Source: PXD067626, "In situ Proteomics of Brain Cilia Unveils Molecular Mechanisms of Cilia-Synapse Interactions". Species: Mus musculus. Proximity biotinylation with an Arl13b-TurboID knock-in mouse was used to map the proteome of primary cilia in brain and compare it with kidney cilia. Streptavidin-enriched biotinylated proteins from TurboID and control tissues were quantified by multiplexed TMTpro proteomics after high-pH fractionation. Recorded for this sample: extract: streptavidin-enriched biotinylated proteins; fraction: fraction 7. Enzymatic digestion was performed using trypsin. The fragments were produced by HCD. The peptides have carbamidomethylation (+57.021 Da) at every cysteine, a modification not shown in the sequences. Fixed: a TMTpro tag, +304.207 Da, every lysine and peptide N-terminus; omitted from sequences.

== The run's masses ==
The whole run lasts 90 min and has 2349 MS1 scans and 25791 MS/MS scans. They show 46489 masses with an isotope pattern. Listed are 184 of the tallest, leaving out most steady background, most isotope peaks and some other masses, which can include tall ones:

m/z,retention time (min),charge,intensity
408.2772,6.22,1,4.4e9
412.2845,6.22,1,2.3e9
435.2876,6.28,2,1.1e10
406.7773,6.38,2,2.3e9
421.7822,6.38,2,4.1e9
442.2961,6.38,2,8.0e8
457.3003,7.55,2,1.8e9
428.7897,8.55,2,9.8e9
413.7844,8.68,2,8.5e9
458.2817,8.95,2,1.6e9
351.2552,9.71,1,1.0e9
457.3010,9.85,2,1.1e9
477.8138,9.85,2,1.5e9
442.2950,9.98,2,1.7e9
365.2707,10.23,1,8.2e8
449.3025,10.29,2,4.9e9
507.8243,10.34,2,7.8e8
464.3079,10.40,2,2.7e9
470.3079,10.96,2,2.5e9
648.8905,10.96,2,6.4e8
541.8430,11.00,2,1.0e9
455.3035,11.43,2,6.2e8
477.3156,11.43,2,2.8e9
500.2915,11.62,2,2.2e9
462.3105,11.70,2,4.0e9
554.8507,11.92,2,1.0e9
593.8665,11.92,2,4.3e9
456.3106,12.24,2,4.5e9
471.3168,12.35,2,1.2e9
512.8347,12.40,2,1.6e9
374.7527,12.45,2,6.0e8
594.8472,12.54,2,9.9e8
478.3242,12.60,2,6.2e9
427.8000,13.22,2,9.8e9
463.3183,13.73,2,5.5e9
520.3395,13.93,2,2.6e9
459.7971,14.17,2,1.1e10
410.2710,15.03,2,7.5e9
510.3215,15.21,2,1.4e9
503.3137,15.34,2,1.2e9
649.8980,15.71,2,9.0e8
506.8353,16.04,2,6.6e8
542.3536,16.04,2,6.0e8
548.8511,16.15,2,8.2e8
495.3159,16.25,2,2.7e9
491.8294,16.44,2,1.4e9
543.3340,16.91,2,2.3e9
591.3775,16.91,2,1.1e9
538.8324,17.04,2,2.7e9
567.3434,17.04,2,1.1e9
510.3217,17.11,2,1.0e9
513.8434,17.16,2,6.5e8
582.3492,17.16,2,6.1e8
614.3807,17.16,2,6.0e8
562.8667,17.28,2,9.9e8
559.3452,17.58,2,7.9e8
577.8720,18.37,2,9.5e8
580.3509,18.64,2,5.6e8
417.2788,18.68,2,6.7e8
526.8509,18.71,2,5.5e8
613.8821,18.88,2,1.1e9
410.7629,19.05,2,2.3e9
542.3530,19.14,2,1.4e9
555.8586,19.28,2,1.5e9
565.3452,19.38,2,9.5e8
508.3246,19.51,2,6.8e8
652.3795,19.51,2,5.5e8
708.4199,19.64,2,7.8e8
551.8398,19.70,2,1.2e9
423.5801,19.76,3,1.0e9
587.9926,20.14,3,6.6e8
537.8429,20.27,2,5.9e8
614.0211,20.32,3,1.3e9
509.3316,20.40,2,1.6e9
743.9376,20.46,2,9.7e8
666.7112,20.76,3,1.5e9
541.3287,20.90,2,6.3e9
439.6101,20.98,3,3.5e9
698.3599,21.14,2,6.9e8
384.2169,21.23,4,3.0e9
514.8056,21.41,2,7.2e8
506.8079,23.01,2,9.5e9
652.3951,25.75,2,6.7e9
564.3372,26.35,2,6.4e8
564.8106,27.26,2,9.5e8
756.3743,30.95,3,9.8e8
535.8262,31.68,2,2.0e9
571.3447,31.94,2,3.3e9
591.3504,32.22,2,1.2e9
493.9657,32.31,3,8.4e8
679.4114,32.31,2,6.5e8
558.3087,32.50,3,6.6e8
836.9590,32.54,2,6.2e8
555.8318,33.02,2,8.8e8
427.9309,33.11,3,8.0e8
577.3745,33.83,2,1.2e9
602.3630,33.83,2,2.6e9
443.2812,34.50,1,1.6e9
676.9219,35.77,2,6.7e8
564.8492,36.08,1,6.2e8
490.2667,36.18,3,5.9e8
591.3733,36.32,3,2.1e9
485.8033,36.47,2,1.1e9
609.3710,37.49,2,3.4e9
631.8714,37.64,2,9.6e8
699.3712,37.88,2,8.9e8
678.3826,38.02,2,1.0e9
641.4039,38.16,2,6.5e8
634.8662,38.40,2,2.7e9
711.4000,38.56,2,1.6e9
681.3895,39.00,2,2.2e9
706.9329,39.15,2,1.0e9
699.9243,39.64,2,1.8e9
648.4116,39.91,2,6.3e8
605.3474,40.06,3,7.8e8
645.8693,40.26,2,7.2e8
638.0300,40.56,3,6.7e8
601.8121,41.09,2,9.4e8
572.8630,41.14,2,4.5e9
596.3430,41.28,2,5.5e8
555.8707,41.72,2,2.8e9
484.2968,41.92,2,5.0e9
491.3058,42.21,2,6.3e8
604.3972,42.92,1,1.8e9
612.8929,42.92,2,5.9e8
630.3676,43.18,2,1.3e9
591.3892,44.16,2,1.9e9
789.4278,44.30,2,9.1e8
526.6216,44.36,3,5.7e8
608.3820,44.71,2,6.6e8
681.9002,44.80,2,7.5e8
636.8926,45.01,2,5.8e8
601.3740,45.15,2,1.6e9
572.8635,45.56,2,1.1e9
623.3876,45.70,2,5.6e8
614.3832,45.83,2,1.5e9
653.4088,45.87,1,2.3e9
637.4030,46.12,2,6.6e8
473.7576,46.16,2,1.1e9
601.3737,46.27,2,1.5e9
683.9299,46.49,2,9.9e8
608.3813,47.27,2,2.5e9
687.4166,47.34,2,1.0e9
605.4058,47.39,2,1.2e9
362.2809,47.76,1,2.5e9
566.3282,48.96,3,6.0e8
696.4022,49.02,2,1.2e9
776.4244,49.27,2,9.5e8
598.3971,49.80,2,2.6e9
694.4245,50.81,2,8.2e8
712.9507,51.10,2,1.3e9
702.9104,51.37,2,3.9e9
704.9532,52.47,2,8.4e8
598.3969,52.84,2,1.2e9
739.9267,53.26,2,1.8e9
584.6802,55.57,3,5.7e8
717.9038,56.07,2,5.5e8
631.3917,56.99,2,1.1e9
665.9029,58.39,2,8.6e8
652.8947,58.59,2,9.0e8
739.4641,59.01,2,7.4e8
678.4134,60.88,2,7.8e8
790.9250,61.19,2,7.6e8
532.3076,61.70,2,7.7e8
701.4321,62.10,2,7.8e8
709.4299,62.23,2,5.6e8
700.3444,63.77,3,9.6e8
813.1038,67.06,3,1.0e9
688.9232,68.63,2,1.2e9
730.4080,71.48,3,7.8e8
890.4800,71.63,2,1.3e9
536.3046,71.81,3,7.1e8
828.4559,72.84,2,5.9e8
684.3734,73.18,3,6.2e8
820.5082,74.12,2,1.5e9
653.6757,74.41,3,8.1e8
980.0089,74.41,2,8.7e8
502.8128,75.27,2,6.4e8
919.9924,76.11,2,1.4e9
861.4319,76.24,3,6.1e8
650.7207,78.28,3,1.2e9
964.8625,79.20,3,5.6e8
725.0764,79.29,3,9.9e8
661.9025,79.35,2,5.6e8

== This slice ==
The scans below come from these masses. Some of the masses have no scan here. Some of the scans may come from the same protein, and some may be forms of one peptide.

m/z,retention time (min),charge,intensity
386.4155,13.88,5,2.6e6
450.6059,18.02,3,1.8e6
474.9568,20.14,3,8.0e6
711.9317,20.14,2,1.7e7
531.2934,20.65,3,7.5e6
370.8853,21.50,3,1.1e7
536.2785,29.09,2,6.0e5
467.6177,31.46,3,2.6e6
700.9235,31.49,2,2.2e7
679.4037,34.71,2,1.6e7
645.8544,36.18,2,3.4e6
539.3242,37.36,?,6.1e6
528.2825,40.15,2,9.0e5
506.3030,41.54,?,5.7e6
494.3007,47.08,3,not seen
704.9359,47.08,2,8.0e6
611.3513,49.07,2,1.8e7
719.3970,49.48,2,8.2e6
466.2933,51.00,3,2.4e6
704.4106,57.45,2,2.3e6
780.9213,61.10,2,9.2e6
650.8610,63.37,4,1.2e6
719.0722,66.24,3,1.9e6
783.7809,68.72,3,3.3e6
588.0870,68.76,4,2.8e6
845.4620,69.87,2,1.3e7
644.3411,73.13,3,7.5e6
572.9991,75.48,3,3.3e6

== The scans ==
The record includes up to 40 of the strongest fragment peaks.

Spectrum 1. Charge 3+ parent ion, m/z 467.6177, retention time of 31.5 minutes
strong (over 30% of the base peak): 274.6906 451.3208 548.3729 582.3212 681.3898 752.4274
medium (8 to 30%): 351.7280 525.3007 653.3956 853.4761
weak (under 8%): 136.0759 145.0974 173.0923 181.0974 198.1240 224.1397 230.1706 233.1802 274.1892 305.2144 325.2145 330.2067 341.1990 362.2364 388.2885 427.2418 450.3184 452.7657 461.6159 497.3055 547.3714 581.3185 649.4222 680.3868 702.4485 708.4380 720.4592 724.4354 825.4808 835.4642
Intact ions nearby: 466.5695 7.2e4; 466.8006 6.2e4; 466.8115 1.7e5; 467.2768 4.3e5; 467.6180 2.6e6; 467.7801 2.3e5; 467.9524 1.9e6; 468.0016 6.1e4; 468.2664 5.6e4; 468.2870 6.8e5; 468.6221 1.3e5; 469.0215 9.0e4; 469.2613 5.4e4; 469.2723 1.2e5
Proposed sequence: GYGVATPK
Confidence: secure
Not ruled out: none found
From: Glutamate receptor 3 (Gria3, Q9Z2W9) (or a close relative)
Fragment assignments:
136.0759 → imm Y
145.0974 → internal AT-CO
173.0923 → internal AT
274.6906 → y2++
305.2144 → cleaved tag
325.2145 → y3++
351.7280 → y4-H2O++
362.2364 → b1
451.3208 → y1
461.6159 → p-H2O+++
497.3055 → a2
525.3007 → b2
548.3729 → y2
582.3212 → b3
649.4222 → y3
653.3956 → a4
681.3898 → b4
702.4485 → y4-H2O
720.4592 → y4
724.4354 → a5
752.4274 → b5
825.4808 → a6
835.4642 → b6-H2O
853.4761 → b6

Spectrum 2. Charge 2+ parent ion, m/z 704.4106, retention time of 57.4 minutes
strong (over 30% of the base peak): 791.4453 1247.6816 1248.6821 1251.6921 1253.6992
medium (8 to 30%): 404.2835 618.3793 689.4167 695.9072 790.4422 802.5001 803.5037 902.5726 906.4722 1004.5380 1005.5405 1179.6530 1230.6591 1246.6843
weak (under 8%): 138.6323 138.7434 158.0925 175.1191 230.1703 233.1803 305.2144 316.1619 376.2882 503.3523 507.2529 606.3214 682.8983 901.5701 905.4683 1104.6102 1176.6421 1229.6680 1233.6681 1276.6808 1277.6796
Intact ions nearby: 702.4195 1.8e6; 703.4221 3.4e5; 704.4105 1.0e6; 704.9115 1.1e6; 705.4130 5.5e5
Proposed sequence: VVDAIVSSTGR
Confidence: secure
Not ruled out: none found
From: RasGAP-activating-like protein 1 (Rasal1, Q9Z268)
Fragment assignments:
158.0925 → y1-NH3
175.1191 → y1
305.2144 → cleaved tag
316.1619 → y3-NH3
376.2882 → a1
404.2835 → b1
503.3523 → b2
507.2529 → y5
606.3214 → y6
618.3793 → b3
689.4167 → b4
790.4422 → y8
802.5001 → b5
901.5701 → b6
905.4683 → y9
1004.5380 → y10

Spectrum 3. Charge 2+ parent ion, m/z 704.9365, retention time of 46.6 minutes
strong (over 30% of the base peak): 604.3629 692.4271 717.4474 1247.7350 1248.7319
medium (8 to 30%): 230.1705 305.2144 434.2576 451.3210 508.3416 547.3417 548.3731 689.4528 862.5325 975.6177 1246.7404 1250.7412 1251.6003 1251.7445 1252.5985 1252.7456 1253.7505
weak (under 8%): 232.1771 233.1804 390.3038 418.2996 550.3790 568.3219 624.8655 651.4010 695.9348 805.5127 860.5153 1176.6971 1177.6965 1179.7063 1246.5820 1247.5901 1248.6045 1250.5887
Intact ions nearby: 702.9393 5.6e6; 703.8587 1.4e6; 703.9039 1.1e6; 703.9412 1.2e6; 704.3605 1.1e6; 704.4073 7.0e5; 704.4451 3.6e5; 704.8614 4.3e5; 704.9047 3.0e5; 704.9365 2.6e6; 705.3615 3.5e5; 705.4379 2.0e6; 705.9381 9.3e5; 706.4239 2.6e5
Proposed sequence: ELGLPSGK
Confidence: secure
Not ruled out: none found
From: 1-phosphatidylinositol 4,5-bisphosphate phosphodiesterase (Plcb4, Q91UZ1)
Fragment assignments:
305.2144 → cleaved tag
434.2576 → b1
451.3210 → y1
508.3416 → y2
547.3417 → b2
604.3629 → b3
689.4528 → a4
692.4271 → y4
695.9348 → p-H2O++
717.4474 → b4
805.5127 → y5
862.5325 → y6
975.6177 → y7

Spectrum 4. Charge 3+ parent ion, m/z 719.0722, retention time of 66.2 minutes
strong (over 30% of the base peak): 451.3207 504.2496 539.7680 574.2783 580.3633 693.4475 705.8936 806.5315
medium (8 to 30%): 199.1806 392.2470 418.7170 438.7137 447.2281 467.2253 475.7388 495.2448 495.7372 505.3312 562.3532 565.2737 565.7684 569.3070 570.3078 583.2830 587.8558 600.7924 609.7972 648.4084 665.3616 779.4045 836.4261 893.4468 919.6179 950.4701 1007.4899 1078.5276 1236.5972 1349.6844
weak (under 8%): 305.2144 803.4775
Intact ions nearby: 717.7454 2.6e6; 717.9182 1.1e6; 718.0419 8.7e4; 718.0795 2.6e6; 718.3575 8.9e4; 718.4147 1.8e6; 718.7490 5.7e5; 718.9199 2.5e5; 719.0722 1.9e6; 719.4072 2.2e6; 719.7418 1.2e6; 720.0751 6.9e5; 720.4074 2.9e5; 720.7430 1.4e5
Proposed sequence: SICNGGGGASALLIEK
Confidence: secure
Not ruled out: none found
From: Acetyl-CoA acetyltransferase, mitochondrial (Acat1, Q8QZT1)
Fragment assignments:
305.2144 → cleaved tag
392.2470 → b1
451.3207 → y1
505.3312 → b2
562.3532 → y2-H2O
580.3633 → y2
665.3616 → b3
693.4475 → y3
779.4045 → b4
806.5315 → y4
836.4261 → b5
893.4468 → b6
919.6179 → y5
950.4701 → b7
1007.4899 → b8
1078.5276 → b9
1236.5972 → b11
1349.6844 → b12

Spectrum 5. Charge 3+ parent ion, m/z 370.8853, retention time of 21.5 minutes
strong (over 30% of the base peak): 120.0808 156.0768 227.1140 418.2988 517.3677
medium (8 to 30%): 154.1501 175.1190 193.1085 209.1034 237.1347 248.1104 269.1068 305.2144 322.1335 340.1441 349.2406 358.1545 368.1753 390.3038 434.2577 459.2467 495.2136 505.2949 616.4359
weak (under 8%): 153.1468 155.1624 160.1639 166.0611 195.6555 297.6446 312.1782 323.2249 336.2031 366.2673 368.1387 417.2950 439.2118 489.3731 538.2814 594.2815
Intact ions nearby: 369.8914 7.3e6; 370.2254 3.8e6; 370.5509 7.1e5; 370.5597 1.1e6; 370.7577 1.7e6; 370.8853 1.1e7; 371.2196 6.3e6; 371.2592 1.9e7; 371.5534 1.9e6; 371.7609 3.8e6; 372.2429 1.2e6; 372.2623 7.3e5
Proposed sequence: IVVHMAH
Confidence: secure
Not ruled out: none found
From: Acetyl-CoA acetyltransferase, mitochondrial (Acat1, Q8QZT1)
Fragment assignments:
156.0768 → y1
209.1034 → y2-H2O
227.1140 → y2
237.1347 → internal VH
248.1104 → y4++
269.1068 → internal HM
297.6446 → y5++
305.2144 → cleaved tag
336.2031 → internal VVH
340.1441 → y3-H2O
358.1545 → y3
368.1753 → internal VHM
390.3038 → a1
418.2988 → b1
439.2118 → internal VHMA
489.3731 → a2
495.2136 → y4
517.3677 → b2
594.2815 → y5
616.4359 → b3

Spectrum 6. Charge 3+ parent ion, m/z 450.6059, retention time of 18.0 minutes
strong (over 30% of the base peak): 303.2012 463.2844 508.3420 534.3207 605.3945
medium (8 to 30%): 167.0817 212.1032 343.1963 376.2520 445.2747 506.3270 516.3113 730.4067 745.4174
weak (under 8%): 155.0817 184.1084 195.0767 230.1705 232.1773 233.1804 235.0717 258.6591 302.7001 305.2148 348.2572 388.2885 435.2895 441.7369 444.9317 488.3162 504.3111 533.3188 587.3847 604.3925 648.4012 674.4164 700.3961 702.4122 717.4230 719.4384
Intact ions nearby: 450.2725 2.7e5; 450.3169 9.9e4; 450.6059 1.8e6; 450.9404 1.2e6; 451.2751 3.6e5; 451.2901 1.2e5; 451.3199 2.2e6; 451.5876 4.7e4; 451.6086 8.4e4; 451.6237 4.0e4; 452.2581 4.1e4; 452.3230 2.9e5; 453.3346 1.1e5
Proposed sequence: ASAPNPGK
Confidence: secure
Not ruled out: none found
From: RasGAP-activating-like protein 1 (Rasal1, Q9Z268)
Fragment assignments:
155.0817 → internal PG
184.1084 → internal PN-CO
212.1032 → internal PN
303.2012 → y3++
305.2148 → cleaved tag
348.2572 → a1
376.2520 → b1
435.2895 → a2
444.9317 → p-NH3+++
445.2747 → b2-H2O
463.2844 → b2
506.3270 → a3
508.3420 → y2
516.3113 → b3-H2O
534.3207 → b3
587.3847 → y3-H2O
605.3945 → y3
702.4122 → y4-NH3
717.4230 → a5
719.4384 → y4
745.4174 → b5

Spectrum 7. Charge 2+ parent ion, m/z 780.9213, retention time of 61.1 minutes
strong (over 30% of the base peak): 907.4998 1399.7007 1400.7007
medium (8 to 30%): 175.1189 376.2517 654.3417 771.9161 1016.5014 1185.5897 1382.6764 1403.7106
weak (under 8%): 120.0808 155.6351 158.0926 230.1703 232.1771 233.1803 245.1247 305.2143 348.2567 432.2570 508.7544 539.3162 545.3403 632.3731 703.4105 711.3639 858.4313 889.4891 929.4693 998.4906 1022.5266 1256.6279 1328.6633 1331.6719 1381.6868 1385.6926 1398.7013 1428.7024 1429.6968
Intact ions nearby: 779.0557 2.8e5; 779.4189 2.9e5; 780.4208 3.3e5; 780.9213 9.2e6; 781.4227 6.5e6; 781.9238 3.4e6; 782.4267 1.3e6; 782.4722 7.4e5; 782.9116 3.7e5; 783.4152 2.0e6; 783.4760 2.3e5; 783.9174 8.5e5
Proposed sequence: AYDGFASIGISR
Confidence: secure
Not ruled out: none found
From: EH domain-binding protein 1 (Ehbp1, Q69ZW3)
Fragment assignments:
120.0808 → imm F
158.0926 → y1-NH3
175.1189 → y1
245.1247 → y2-NH3
305.2143 → cleaved tag
348.2567 → a1
376.2517 → b1
432.2570 → y4
539.3162 → b2
545.3403 → y5
632.3731 → y6
654.3417 → b3
703.4105 → y7
711.3639 → b4
771.9161 → p-H2O++
858.4313 → b5
889.4891 → y9-H2O
907.4998 → y9
929.4693 → b6
998.4906 → b7-H2O
1016.5014 → b7
1022.5266 → y10
1185.5897 → y11

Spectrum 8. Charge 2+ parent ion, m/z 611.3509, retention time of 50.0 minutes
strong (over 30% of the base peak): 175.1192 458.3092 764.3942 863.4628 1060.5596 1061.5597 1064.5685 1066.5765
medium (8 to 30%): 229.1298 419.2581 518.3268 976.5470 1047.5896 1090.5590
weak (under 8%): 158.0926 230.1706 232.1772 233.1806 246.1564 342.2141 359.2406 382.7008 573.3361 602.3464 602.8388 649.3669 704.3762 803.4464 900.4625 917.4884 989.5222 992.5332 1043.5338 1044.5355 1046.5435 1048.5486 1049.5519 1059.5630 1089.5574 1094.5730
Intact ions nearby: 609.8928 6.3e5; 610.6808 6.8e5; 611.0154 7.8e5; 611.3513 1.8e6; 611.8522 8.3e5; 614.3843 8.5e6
Proposed sequence: NVMDVIAR
Confidence: secure
Not ruled out: none found
From: Probable ATP-dependent RNA helicase DDX5 (Ddx5, Q61656)
Fragment assignments:
158.0926 → y1-NH3
175.1192 → y1
229.1298 → y2-NH3
246.1564 → y2
342.2141 → y3-NH3
359.2406 → y3
419.2581 → b1
458.3092 → y4
518.3268 → b2
573.3361 → y5
602.3464 → p-H2O++
602.8388 → p-NH3++
649.3669 → b3
704.3762 → y6
764.3942 → b4
803.4464 → y7
863.4628 → b5
976.5470 → b6
1047.5896 → b7

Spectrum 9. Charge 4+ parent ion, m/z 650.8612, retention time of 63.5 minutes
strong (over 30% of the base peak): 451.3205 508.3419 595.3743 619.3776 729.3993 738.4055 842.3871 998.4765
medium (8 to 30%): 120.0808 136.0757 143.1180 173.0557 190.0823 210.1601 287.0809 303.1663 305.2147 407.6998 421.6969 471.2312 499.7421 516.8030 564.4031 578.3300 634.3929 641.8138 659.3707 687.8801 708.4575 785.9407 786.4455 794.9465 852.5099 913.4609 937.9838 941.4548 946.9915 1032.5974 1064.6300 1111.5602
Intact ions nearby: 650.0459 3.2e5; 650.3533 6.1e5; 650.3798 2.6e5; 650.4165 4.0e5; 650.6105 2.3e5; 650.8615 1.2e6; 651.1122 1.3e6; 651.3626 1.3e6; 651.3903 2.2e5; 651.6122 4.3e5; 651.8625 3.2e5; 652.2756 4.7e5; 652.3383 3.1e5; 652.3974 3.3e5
Proposed sequence: RDLELTPTSGTLCGSLSGK
Confidence: secure
Not ruled out: none found
From: MAGUK p55 subfamily member 2 (Mpp2, Q9WV34)
Fragment assignments:
305.2147 → cleaved tag
451.3205 → y1
508.3419 → y2
516.8030 → b6++
595.3743 → y3
659.3707 → b9++
687.8801 → b10++
708.4575 → y4
729.3993 → b11-H2O++
738.4055 → b11++
785.9407 → b12-H2O++
786.4455 → b12-H2O++ isotope
794.9465 → b12++
852.5099 → y6
937.9838 → b15-H2O++
946.9915 → b15++
1032.5974 → b6

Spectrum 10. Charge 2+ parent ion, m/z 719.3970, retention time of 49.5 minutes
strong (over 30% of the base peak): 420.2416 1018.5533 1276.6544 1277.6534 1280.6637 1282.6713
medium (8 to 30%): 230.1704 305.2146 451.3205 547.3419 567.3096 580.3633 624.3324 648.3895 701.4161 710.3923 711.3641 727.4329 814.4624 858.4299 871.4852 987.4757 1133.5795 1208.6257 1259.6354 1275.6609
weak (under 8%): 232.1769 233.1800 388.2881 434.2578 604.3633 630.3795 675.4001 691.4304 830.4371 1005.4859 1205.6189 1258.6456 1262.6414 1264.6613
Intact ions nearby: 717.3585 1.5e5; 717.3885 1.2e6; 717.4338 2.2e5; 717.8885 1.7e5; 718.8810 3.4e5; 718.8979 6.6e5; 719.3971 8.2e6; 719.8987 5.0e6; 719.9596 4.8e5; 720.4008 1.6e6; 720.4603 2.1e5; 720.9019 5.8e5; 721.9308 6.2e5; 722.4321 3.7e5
Proposed sequence: DFGSFEK
Confidence: secure
Not ruled out: none found
From: Superoxide dismutase [Mn], mitochondrial (Sod2, P09671)
Fragment assignments:
305.2146 → cleaved tag
420.2416 → b1
451.3205 → y1
567.3096 → b2
580.3633 → y2
624.3324 → b3
710.3923 → p-H2O++
711.3641 → b4
727.4329 → y3
814.4624 → y4
830.4371 → a5
858.4299 → b5
871.4852 → y5
987.4757 → b6
1018.5533 → y6

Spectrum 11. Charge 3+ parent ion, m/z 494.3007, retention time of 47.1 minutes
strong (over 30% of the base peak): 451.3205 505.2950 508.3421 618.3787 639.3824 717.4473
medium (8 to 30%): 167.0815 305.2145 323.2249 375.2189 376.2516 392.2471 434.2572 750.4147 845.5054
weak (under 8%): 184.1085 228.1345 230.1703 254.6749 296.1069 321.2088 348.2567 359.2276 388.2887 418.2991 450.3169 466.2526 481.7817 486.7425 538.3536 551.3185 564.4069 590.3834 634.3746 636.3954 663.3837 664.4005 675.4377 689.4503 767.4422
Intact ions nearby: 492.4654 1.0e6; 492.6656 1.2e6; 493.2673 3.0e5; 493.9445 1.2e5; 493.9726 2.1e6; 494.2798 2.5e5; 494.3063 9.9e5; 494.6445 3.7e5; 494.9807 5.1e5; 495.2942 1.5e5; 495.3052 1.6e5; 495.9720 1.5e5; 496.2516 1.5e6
Proposed sequence: none found

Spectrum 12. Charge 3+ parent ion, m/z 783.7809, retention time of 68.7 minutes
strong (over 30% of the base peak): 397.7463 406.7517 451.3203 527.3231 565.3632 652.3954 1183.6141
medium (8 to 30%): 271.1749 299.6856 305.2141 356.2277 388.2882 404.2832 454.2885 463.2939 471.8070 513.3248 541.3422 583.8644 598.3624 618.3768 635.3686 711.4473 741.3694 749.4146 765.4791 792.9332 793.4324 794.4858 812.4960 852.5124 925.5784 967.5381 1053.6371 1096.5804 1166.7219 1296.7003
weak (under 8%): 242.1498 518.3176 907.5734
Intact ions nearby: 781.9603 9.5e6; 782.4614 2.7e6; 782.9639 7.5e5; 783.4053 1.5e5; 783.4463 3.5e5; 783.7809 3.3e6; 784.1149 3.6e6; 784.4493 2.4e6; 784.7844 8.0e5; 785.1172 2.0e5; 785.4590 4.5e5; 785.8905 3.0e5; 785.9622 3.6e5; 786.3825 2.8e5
Proposed sequence: VHGLTLQISEDSLSNK
Confidence: secure
Not ruled out: none found
From: Monofunctional C1-tetrahydrofolate synthase, mitochondrial (Mthfd1l, Q3V3R1)
Fragment assignments:
242.1498 → internal LQ
271.1749 → b2++
299.6856 → b3++
305.2141 → cleaved tag
356.2277 → b4++
397.7463 → b5-H2O++
404.2832 → b1
406.7517 → b5++
451.3203 → y1
454.2885 → b6-H2O++
463.2939 → b6++
518.3176 → b7-H2O++
527.3231 → b7++
541.3422 → b2
565.3632 → y2
583.8644 → b8++
598.3624 → b3
618.3768 → b9-H2O++
635.3686 → y3-NH3
652.3954 → y3
711.4473 → b4
749.4146 → b11++
765.4791 → y4
792.9332 → b12++
793.4324 → b12++ isotope
794.4858 → b5-H2O
812.4960 → b5
852.5124 → y5
907.5734 → b6-H2O
925.5784 → b6
967.5381 → y6
1053.6371 → b7
1096.5804 → y7
1166.7219 → b8
1183.6141 → y8
1296.7003 → y9

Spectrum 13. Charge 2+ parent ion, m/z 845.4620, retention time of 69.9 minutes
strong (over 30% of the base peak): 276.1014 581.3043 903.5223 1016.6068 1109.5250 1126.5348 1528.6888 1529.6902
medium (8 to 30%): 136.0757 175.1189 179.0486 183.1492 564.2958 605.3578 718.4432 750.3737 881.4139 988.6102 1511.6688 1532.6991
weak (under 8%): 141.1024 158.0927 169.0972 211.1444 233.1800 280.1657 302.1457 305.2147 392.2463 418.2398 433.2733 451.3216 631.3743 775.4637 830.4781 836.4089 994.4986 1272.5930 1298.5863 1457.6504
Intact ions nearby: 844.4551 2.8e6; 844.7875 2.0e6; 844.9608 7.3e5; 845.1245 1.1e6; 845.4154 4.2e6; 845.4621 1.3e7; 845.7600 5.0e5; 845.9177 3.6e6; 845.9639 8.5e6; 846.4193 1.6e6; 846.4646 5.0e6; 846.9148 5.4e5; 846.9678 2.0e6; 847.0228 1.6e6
Proposed sequence: QATLGAGLPISTPC
Confidence: secure
Not ruled out: none found
From: Acetyl-CoA acetyltransferase, mitochondrial (Acat1, Q8QZT1)
Fragment assignments:
179.0486 → y1
276.1014 → y2
305.2147 → cleaved tag
433.2733 → b1
605.3578 → b3
718.4432 → b4
775.4637 → b5
903.5223 → b7
988.6102 → a8
1016.6068 → b8

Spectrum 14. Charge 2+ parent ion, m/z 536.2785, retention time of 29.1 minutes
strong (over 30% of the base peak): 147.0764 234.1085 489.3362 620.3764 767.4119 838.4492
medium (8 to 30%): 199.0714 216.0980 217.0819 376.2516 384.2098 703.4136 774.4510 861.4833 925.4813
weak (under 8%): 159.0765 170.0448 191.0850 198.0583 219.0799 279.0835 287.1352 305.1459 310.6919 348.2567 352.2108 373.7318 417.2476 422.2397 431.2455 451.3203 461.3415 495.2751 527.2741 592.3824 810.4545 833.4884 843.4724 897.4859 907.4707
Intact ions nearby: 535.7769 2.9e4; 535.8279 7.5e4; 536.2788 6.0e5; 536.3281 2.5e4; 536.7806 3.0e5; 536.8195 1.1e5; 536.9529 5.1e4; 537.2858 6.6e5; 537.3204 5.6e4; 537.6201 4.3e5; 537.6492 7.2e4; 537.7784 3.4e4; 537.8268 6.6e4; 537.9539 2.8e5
Proposed sequence: AIMM(+15.99)ASQ
Confidence: secure
Not ruled out: none found
From: Acetyl-CoA acetyltransferase, mitochondrial (Acat1, Q8QZT1)
Fragment assignments:
147.0764 → y1
159.0765 → internal AS
191.0850 → internal M(+15.99)A-CO
216.0980 → y2-H2O
217.0819 → y2-NH3
219.0799 → internal M(+15.99)A
234.1085 → y2
279.0835 → internal MM(+15.99)
287.1352 → y3-H2O
305.1459 → y3
348.2567 → a1
376.2516 → b1
461.3415 → a2
489.3362 → b2
527.2741 → p-H2O++
592.3824 → a3
620.3764 → b3
703.4136 → b4-CH4SO
767.4119 → b4
774.4510 → b5-CH4SO
810.4545 → a5
838.4492 → b5
861.4833 → b6-CH4SO
897.4859 → a6
907.4707 → b6-H2O
925.4813 → b6

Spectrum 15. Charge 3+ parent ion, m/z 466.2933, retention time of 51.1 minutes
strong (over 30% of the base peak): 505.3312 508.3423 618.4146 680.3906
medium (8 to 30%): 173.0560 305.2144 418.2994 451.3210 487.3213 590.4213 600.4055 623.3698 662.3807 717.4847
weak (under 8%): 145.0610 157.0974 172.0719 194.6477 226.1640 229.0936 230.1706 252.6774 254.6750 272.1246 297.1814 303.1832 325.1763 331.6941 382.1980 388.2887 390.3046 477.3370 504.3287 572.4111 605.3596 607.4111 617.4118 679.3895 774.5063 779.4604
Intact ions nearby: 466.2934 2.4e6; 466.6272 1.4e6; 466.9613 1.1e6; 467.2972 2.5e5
Proposed sequence: LSIVGDGK
Confidence: secure
Not ruled out: none found
From: Glutamate receptor 3 (Gria3, Q9Z2W9)
Fragment assignments:
145.0610 → internal GD-CO
157.0974 → internal VG
173.0560 → internal GD
226.1640 → y1++
254.6750 → y2++
272.1246 → internal VGD
303.1832 → y3-H2O++
305.2144 → cleaved tag
331.6941 → y4-H2O++
390.3046 → a1
418.2994 → b1
451.3210 → y1
477.3370 → a2
487.3213 → b2-H2O
505.3312 → b2
508.3423 → y2
590.4213 → a3
600.4055 → b3-H2O
605.3596 → y3-H2O
618.4146 → b3
623.3698 → y3
662.3807 → y4-H2O
680.3906 → y4
717.4847 → b4
774.5063 → b5
779.4604 → y5

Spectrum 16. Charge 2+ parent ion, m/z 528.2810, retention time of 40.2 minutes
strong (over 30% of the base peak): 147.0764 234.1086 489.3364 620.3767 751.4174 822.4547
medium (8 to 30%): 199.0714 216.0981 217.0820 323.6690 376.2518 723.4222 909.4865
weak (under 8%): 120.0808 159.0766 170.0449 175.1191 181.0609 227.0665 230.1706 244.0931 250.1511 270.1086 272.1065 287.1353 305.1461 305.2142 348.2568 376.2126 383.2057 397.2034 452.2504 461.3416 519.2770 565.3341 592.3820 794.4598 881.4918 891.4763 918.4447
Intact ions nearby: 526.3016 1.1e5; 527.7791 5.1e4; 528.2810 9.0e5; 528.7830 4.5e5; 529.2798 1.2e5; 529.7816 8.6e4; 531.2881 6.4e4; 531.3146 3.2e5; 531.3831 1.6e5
Relative to scan 14, this peptide measures about 16.00 Da lighter. Shared peaks include scan 14's b1, b2, b3, y1, y2 and y3. Shifted by that mass: that scan's b4 to 751.4174, b5 to 822.4547, b6 to 909.4865.
Proposed sequence: AIMMASQ
Confidence: secure
Not ruled out: none found
From: Acetyl-CoA acetyltransferase, mitochondrial (Acat1, Q8QZT1)
Fragment assignments:
147.0764 → y1
159.0766 → internal AS
216.0981 → y2-H2O
217.0820 → y2-NH3
234.1086 → y2
287.1353 → y3-H2O
305.1461 → y3
305.2142 → cleaved tag
348.2568 → a1
376.2518 → b1
461.3416 → a2
489.3364 → b2
519.2770 → p-H2O++
592.3820 → a3
620.3767 → b3
723.4222 → a4
751.4174 → b4
794.4598 → a5
822.4547 → b5
881.4918 → a6
891.4763 → b6-H2O
909.4865 → b6

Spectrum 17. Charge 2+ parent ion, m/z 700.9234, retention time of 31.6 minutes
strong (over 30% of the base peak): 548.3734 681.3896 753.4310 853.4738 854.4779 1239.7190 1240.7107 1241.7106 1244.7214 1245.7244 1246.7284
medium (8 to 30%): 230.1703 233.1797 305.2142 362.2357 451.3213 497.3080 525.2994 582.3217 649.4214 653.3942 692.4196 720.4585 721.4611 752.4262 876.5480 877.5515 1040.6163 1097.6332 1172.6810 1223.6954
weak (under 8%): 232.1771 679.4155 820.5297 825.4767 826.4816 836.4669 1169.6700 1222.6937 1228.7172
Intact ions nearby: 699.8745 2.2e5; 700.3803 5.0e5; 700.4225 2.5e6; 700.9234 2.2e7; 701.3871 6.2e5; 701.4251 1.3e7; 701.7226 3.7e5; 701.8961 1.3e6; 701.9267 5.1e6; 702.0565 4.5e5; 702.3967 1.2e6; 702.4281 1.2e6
Same neutral mass as scan 1, at another charge and at about the same time. Recurring here: scan 1's b3, b4, b5, b6, y1, y2, y3 and y4.
Proposed sequence: GYGVATPK
Confidence: secure
Not ruled out: none found
From: Glutamate receptor 3 (Gria3, Q9Z2W9) (or a close relative)
Fragment assignments:
305.2142 → cleaved tag
362.2357 → b1
451.3213 → y1
497.3080 → a2
525.2994 → b2
548.3734 → y2
582.3217 → b3
649.4214 → y3
653.3942 → a4
681.3896 → b4
720.4585 → y4
752.4262 → b5
825.4767 → a6
853.4738 → b6
876.5480 → y6
877.5515 → y6 isotope

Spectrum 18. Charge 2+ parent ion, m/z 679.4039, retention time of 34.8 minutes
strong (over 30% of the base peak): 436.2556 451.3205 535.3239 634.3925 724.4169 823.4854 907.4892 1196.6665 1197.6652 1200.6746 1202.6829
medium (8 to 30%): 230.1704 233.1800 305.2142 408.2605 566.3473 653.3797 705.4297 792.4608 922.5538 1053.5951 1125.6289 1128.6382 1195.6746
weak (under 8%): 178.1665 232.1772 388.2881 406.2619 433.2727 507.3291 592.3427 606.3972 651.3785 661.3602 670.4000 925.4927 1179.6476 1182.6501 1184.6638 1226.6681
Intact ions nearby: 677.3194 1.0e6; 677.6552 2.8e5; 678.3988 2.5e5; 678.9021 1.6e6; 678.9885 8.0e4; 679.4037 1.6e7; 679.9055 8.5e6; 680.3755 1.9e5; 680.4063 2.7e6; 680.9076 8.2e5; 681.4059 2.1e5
Proposed sequence: MVVASDK
Confidence: secure
Not ruled out: none found
From: Monofunctional C1-tetrahydrofolate synthase, mitochondrial (Mthfd1l, Q3V3R1)
Fragment assignments:
305.2142 → cleaved tag
408.2605 → a1
436.2556 → b1
451.3205 → y1
507.3291 → a2
535.3239 → b2
566.3473 → y2
606.3972 → a3
634.3925 → b3
653.3797 → y3
670.4000 → p-H2O++
705.4297 → b4
724.4169 → y4
792.4608 → b5
823.4854 → y5
907.4892 → b6
922.5538 → y6

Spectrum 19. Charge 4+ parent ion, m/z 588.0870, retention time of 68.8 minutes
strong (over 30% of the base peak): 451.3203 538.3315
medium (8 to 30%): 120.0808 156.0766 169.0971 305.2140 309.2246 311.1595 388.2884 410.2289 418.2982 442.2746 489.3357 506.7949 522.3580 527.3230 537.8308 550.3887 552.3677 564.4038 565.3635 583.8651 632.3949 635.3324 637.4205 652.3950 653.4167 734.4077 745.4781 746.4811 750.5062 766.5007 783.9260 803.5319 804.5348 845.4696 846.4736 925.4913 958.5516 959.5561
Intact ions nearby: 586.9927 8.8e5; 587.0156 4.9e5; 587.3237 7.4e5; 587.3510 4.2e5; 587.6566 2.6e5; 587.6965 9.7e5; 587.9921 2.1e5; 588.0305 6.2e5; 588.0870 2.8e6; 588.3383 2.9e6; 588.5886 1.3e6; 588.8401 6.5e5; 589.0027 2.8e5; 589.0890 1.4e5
The same neutral mass as scan 12, in a different charge state and at about the same time. The peaks in common include scan 12's b7++, b8++, y1, y2 and y3.
Proposed sequence: VHGLTLQISEDSLSNK
Confidence: probable
Not ruled out: none found
From: Monofunctional C1-tetrahydrofolate synthase, mitochondrial (Mthfd1l, Q3V3R1)
Fragment assignments:
305.2140 → cleaved tag
451.3203 → y1
527.3230 → b7++
565.3635 → y2
583.8651 → b8++
652.3950 → y3
783.9260 → b12-H2O++

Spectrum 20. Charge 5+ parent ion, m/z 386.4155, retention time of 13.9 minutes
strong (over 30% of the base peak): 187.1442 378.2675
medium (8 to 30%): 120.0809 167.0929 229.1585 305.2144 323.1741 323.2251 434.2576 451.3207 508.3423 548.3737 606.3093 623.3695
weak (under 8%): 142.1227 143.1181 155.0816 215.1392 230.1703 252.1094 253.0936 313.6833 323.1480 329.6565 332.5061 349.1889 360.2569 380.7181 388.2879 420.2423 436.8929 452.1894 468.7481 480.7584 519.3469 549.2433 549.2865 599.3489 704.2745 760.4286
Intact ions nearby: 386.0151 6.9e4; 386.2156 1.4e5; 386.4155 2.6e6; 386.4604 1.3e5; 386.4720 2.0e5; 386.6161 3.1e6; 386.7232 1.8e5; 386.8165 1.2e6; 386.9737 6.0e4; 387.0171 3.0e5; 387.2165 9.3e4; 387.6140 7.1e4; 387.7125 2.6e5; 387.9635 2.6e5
Proposed sequence: TLTPGGHAEHDGK
Confidence: secure
Not ruled out: none found
From: Cysteine-rich protein 2 (Crip2, Q9DCT8)
Fragment assignments:
252.1094 → internal GGH
305.2144 → cleaved tag
323.1480 → internal GGHA
378.2675 → a1
380.7181 → y4++
436.8929 → y10+++
451.3207 → y1
480.7584 → y6++
508.3423 → y2
519.3469 → b2
549.2433 → internal PGGHAE
549.2865 → y7++
606.3093 → y9++
623.3695 → y3
760.4286 → y4

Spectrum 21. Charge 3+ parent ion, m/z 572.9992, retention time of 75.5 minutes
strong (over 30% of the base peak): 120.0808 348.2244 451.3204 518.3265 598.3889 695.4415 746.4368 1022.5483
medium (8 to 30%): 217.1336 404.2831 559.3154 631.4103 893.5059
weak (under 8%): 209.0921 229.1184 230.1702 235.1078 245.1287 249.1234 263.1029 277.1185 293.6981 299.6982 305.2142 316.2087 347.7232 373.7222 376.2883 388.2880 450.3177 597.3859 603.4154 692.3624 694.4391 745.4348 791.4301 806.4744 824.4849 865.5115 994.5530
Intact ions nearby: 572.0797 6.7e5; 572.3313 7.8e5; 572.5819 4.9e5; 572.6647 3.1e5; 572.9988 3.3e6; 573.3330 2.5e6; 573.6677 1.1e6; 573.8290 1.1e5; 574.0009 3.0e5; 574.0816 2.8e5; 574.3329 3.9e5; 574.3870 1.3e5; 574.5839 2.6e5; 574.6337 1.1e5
Proposed sequence: VNIDFEPFK
Confidence: secure
Not ruled out: none found
From: Eukaryotic peptide chain release factor subunit 1 (Etf1, Q8BWY3)
Fragment assignments:
120.0808 → imm F
217.1336 → internal PF-CO
229.1184 → internal ID
235.1078 → internal DF-CO
245.1287 → internal PF
249.1234 → internal FE-CO
263.1029 → internal DF
277.1185 → internal FE
299.6982 → y2++
305.2142 → cleaved tag
348.2244 → y3++
376.2883 → a1
404.2831 → b1
451.3204 → y1
518.3265 → b2
598.3889 → y2
603.4154 → a3
631.4103 → b3
695.4415 → y3
746.4368 → b4
806.4744 → y4-H2O
824.4849 → y4
865.5115 → a5
893.5059 → b5
994.5530 → a6
1022.5483 → b6

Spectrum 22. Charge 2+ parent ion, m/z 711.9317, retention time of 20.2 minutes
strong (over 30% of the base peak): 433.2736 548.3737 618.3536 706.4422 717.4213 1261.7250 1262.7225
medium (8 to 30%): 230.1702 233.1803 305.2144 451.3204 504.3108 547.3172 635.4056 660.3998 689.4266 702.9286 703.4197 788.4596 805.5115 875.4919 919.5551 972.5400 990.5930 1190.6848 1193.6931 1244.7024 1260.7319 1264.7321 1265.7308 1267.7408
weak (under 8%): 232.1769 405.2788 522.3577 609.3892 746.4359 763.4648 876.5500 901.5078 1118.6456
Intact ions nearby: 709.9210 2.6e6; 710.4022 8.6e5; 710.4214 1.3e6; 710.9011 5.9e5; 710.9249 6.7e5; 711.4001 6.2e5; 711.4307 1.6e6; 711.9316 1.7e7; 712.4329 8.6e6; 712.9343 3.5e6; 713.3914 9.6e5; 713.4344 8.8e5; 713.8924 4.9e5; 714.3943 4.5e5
Proposed sequence: QANVPSAK
Confidence: secure
Not ruled out: none found
From: EH domain-binding protein 1 (Ehbp1, Q69ZW3)
Fragment assignments:
305.2144 → cleaved tag
405.2788 → a1
433.2736 → b1
451.3204 → y1
504.3108 → b2
522.3577 → y2
609.3892 → y3
618.3536 → b3
689.4266 → a4
702.9286 → p-H2O++
703.4197 → p-NH3++
706.4422 → y4
717.4213 → b4
805.5115 → y5
901.5078 → b6
919.5551 → y6
972.5400 → b7
990.5930 → y7

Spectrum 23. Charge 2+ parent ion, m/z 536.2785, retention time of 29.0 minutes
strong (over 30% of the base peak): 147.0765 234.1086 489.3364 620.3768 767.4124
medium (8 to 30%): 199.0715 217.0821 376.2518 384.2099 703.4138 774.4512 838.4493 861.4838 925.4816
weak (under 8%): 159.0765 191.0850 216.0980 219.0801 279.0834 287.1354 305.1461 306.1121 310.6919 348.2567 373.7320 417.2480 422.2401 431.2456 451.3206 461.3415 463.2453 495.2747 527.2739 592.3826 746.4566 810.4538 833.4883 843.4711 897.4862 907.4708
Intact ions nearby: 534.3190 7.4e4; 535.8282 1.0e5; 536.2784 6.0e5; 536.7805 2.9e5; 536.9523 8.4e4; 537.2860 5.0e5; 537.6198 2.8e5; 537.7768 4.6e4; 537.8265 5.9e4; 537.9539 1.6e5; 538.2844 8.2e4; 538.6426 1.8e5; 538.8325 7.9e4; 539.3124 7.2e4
The same precursor as scan 14 and at about the same time. The peaks in common include that scan's b2, b3, b4, b5, b6, y1, y2 and y3.
Proposed sequence: AIMM(+15.99)ASQ
Confidence: secure
Not ruled out: none found
From: Acetyl-CoA acetyltransferase, mitochondrial (Acat1, Q8QZT1)
Fragment assignments:
147.0765 → y1
159.0765 → internal AS
191.0850 → internal M(+15.99)A-CO
216.0980 → y2-H2O
217.0821 → y2-NH3
219.0801 → internal M(+15.99)A
234.1086 → y2
279.0834 → internal MM(+15.99)
287.1354 → y3-H2O
305.1461 → y3
306.1121 → internal M(+15.99)AS
348.2567 → a1
376.2518 → b1
461.3415 → a2
489.3364 → b2
527.2739 → p-H2O++
592.3826 → a3
620.3768 → b3
703.4138 → b4-CH4SO
767.4124 → b4
774.4512 → b5-CH4SO
810.4538 → a5
838.4493 → b5
861.4838 → b6-CH4SO
897.4862 → a6
907.4708 → b6-H2O
925.4816 → b6

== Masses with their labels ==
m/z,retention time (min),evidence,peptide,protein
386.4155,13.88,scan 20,TLTPGGHAEHDGK,Crip2
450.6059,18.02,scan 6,ASAPNPGK,Rasal1
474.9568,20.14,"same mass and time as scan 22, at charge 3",QANVPSAK,Ehbp1
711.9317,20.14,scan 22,QANVPSAK,Ehbp1
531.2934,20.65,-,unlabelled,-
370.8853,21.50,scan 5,IVVHMAH,Acat1
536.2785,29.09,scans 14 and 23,AIMM(+15.99)ASQ,Acat1
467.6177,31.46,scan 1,GYGVATPK,Gria3 (or a close relative)
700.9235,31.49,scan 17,GYGVATPK,Gria3 (or a close relative)
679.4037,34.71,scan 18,MVVASDK,Mthfd1l
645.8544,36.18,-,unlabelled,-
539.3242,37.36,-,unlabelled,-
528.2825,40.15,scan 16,AIMMASQ,Acat1
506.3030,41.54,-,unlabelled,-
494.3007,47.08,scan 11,unlabelled,-
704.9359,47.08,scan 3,ELGLPSGK,Plcb4
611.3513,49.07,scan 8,NVMDVIAR,Ddx5
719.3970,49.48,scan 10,DFGSFEK,Sod2
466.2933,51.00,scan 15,LSIVGDGK,Gria3
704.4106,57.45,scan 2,VVDAIVSSTGR,Rasal1
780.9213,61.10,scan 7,AYDGFASIGISR,Ehbp1
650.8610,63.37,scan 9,RDLELTPTSGTLCGSLSGK,Mpp2
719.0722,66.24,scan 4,SICNGGGGASALLIEK,Acat1
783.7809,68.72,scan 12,VHGLTLQISEDSLSNK,Mthfd1l
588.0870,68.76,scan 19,VHGLTLQISEDSLSNK,Mthfd1l
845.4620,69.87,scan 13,QATLGAGLPISTPC,Acat1
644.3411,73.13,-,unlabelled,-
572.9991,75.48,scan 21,VNIDFEPFK,Etf1

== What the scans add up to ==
- Scans 1, 15 and 17: 2 peptides of Glutamate receptor 3 (Gria3, Q9Z2W9). These scans cover residues 466-473 and 757-764 of its 888 residues. 1 of the peptides could also come from a close relative.
- Scans 2 and 6: 2 peptides of RasGAP-activating-like protein 1 (Rasal1, Q9Z268). These scans cover residues 421-431 and 670-677 of its 799 residues.
- Scans 4, 5, 13, 14, 16 and 23: 4 peptides of Acetyl-CoA acetyltransferase, mitochondrial (Acat1, Q8QZT1). These scans cover residues 103-116, 129-135, 391-397 and 408-423 of its 424 residues.
- Scans 7 and 22: 2 peptides of EH domain-binding protein 1 (Ehbp1, Q69ZW3). These scans cover residues 233-240 and 517-528 of its 1231 residues.
- Scans 12, 18 and 19: 2 peptides of Monofunctional C1-tetrahydrofolate synthase, mitochondrial (Mthfd1l, Q3V3R1). These scans cover residues 152-167 and 631-637 of its 977 residues.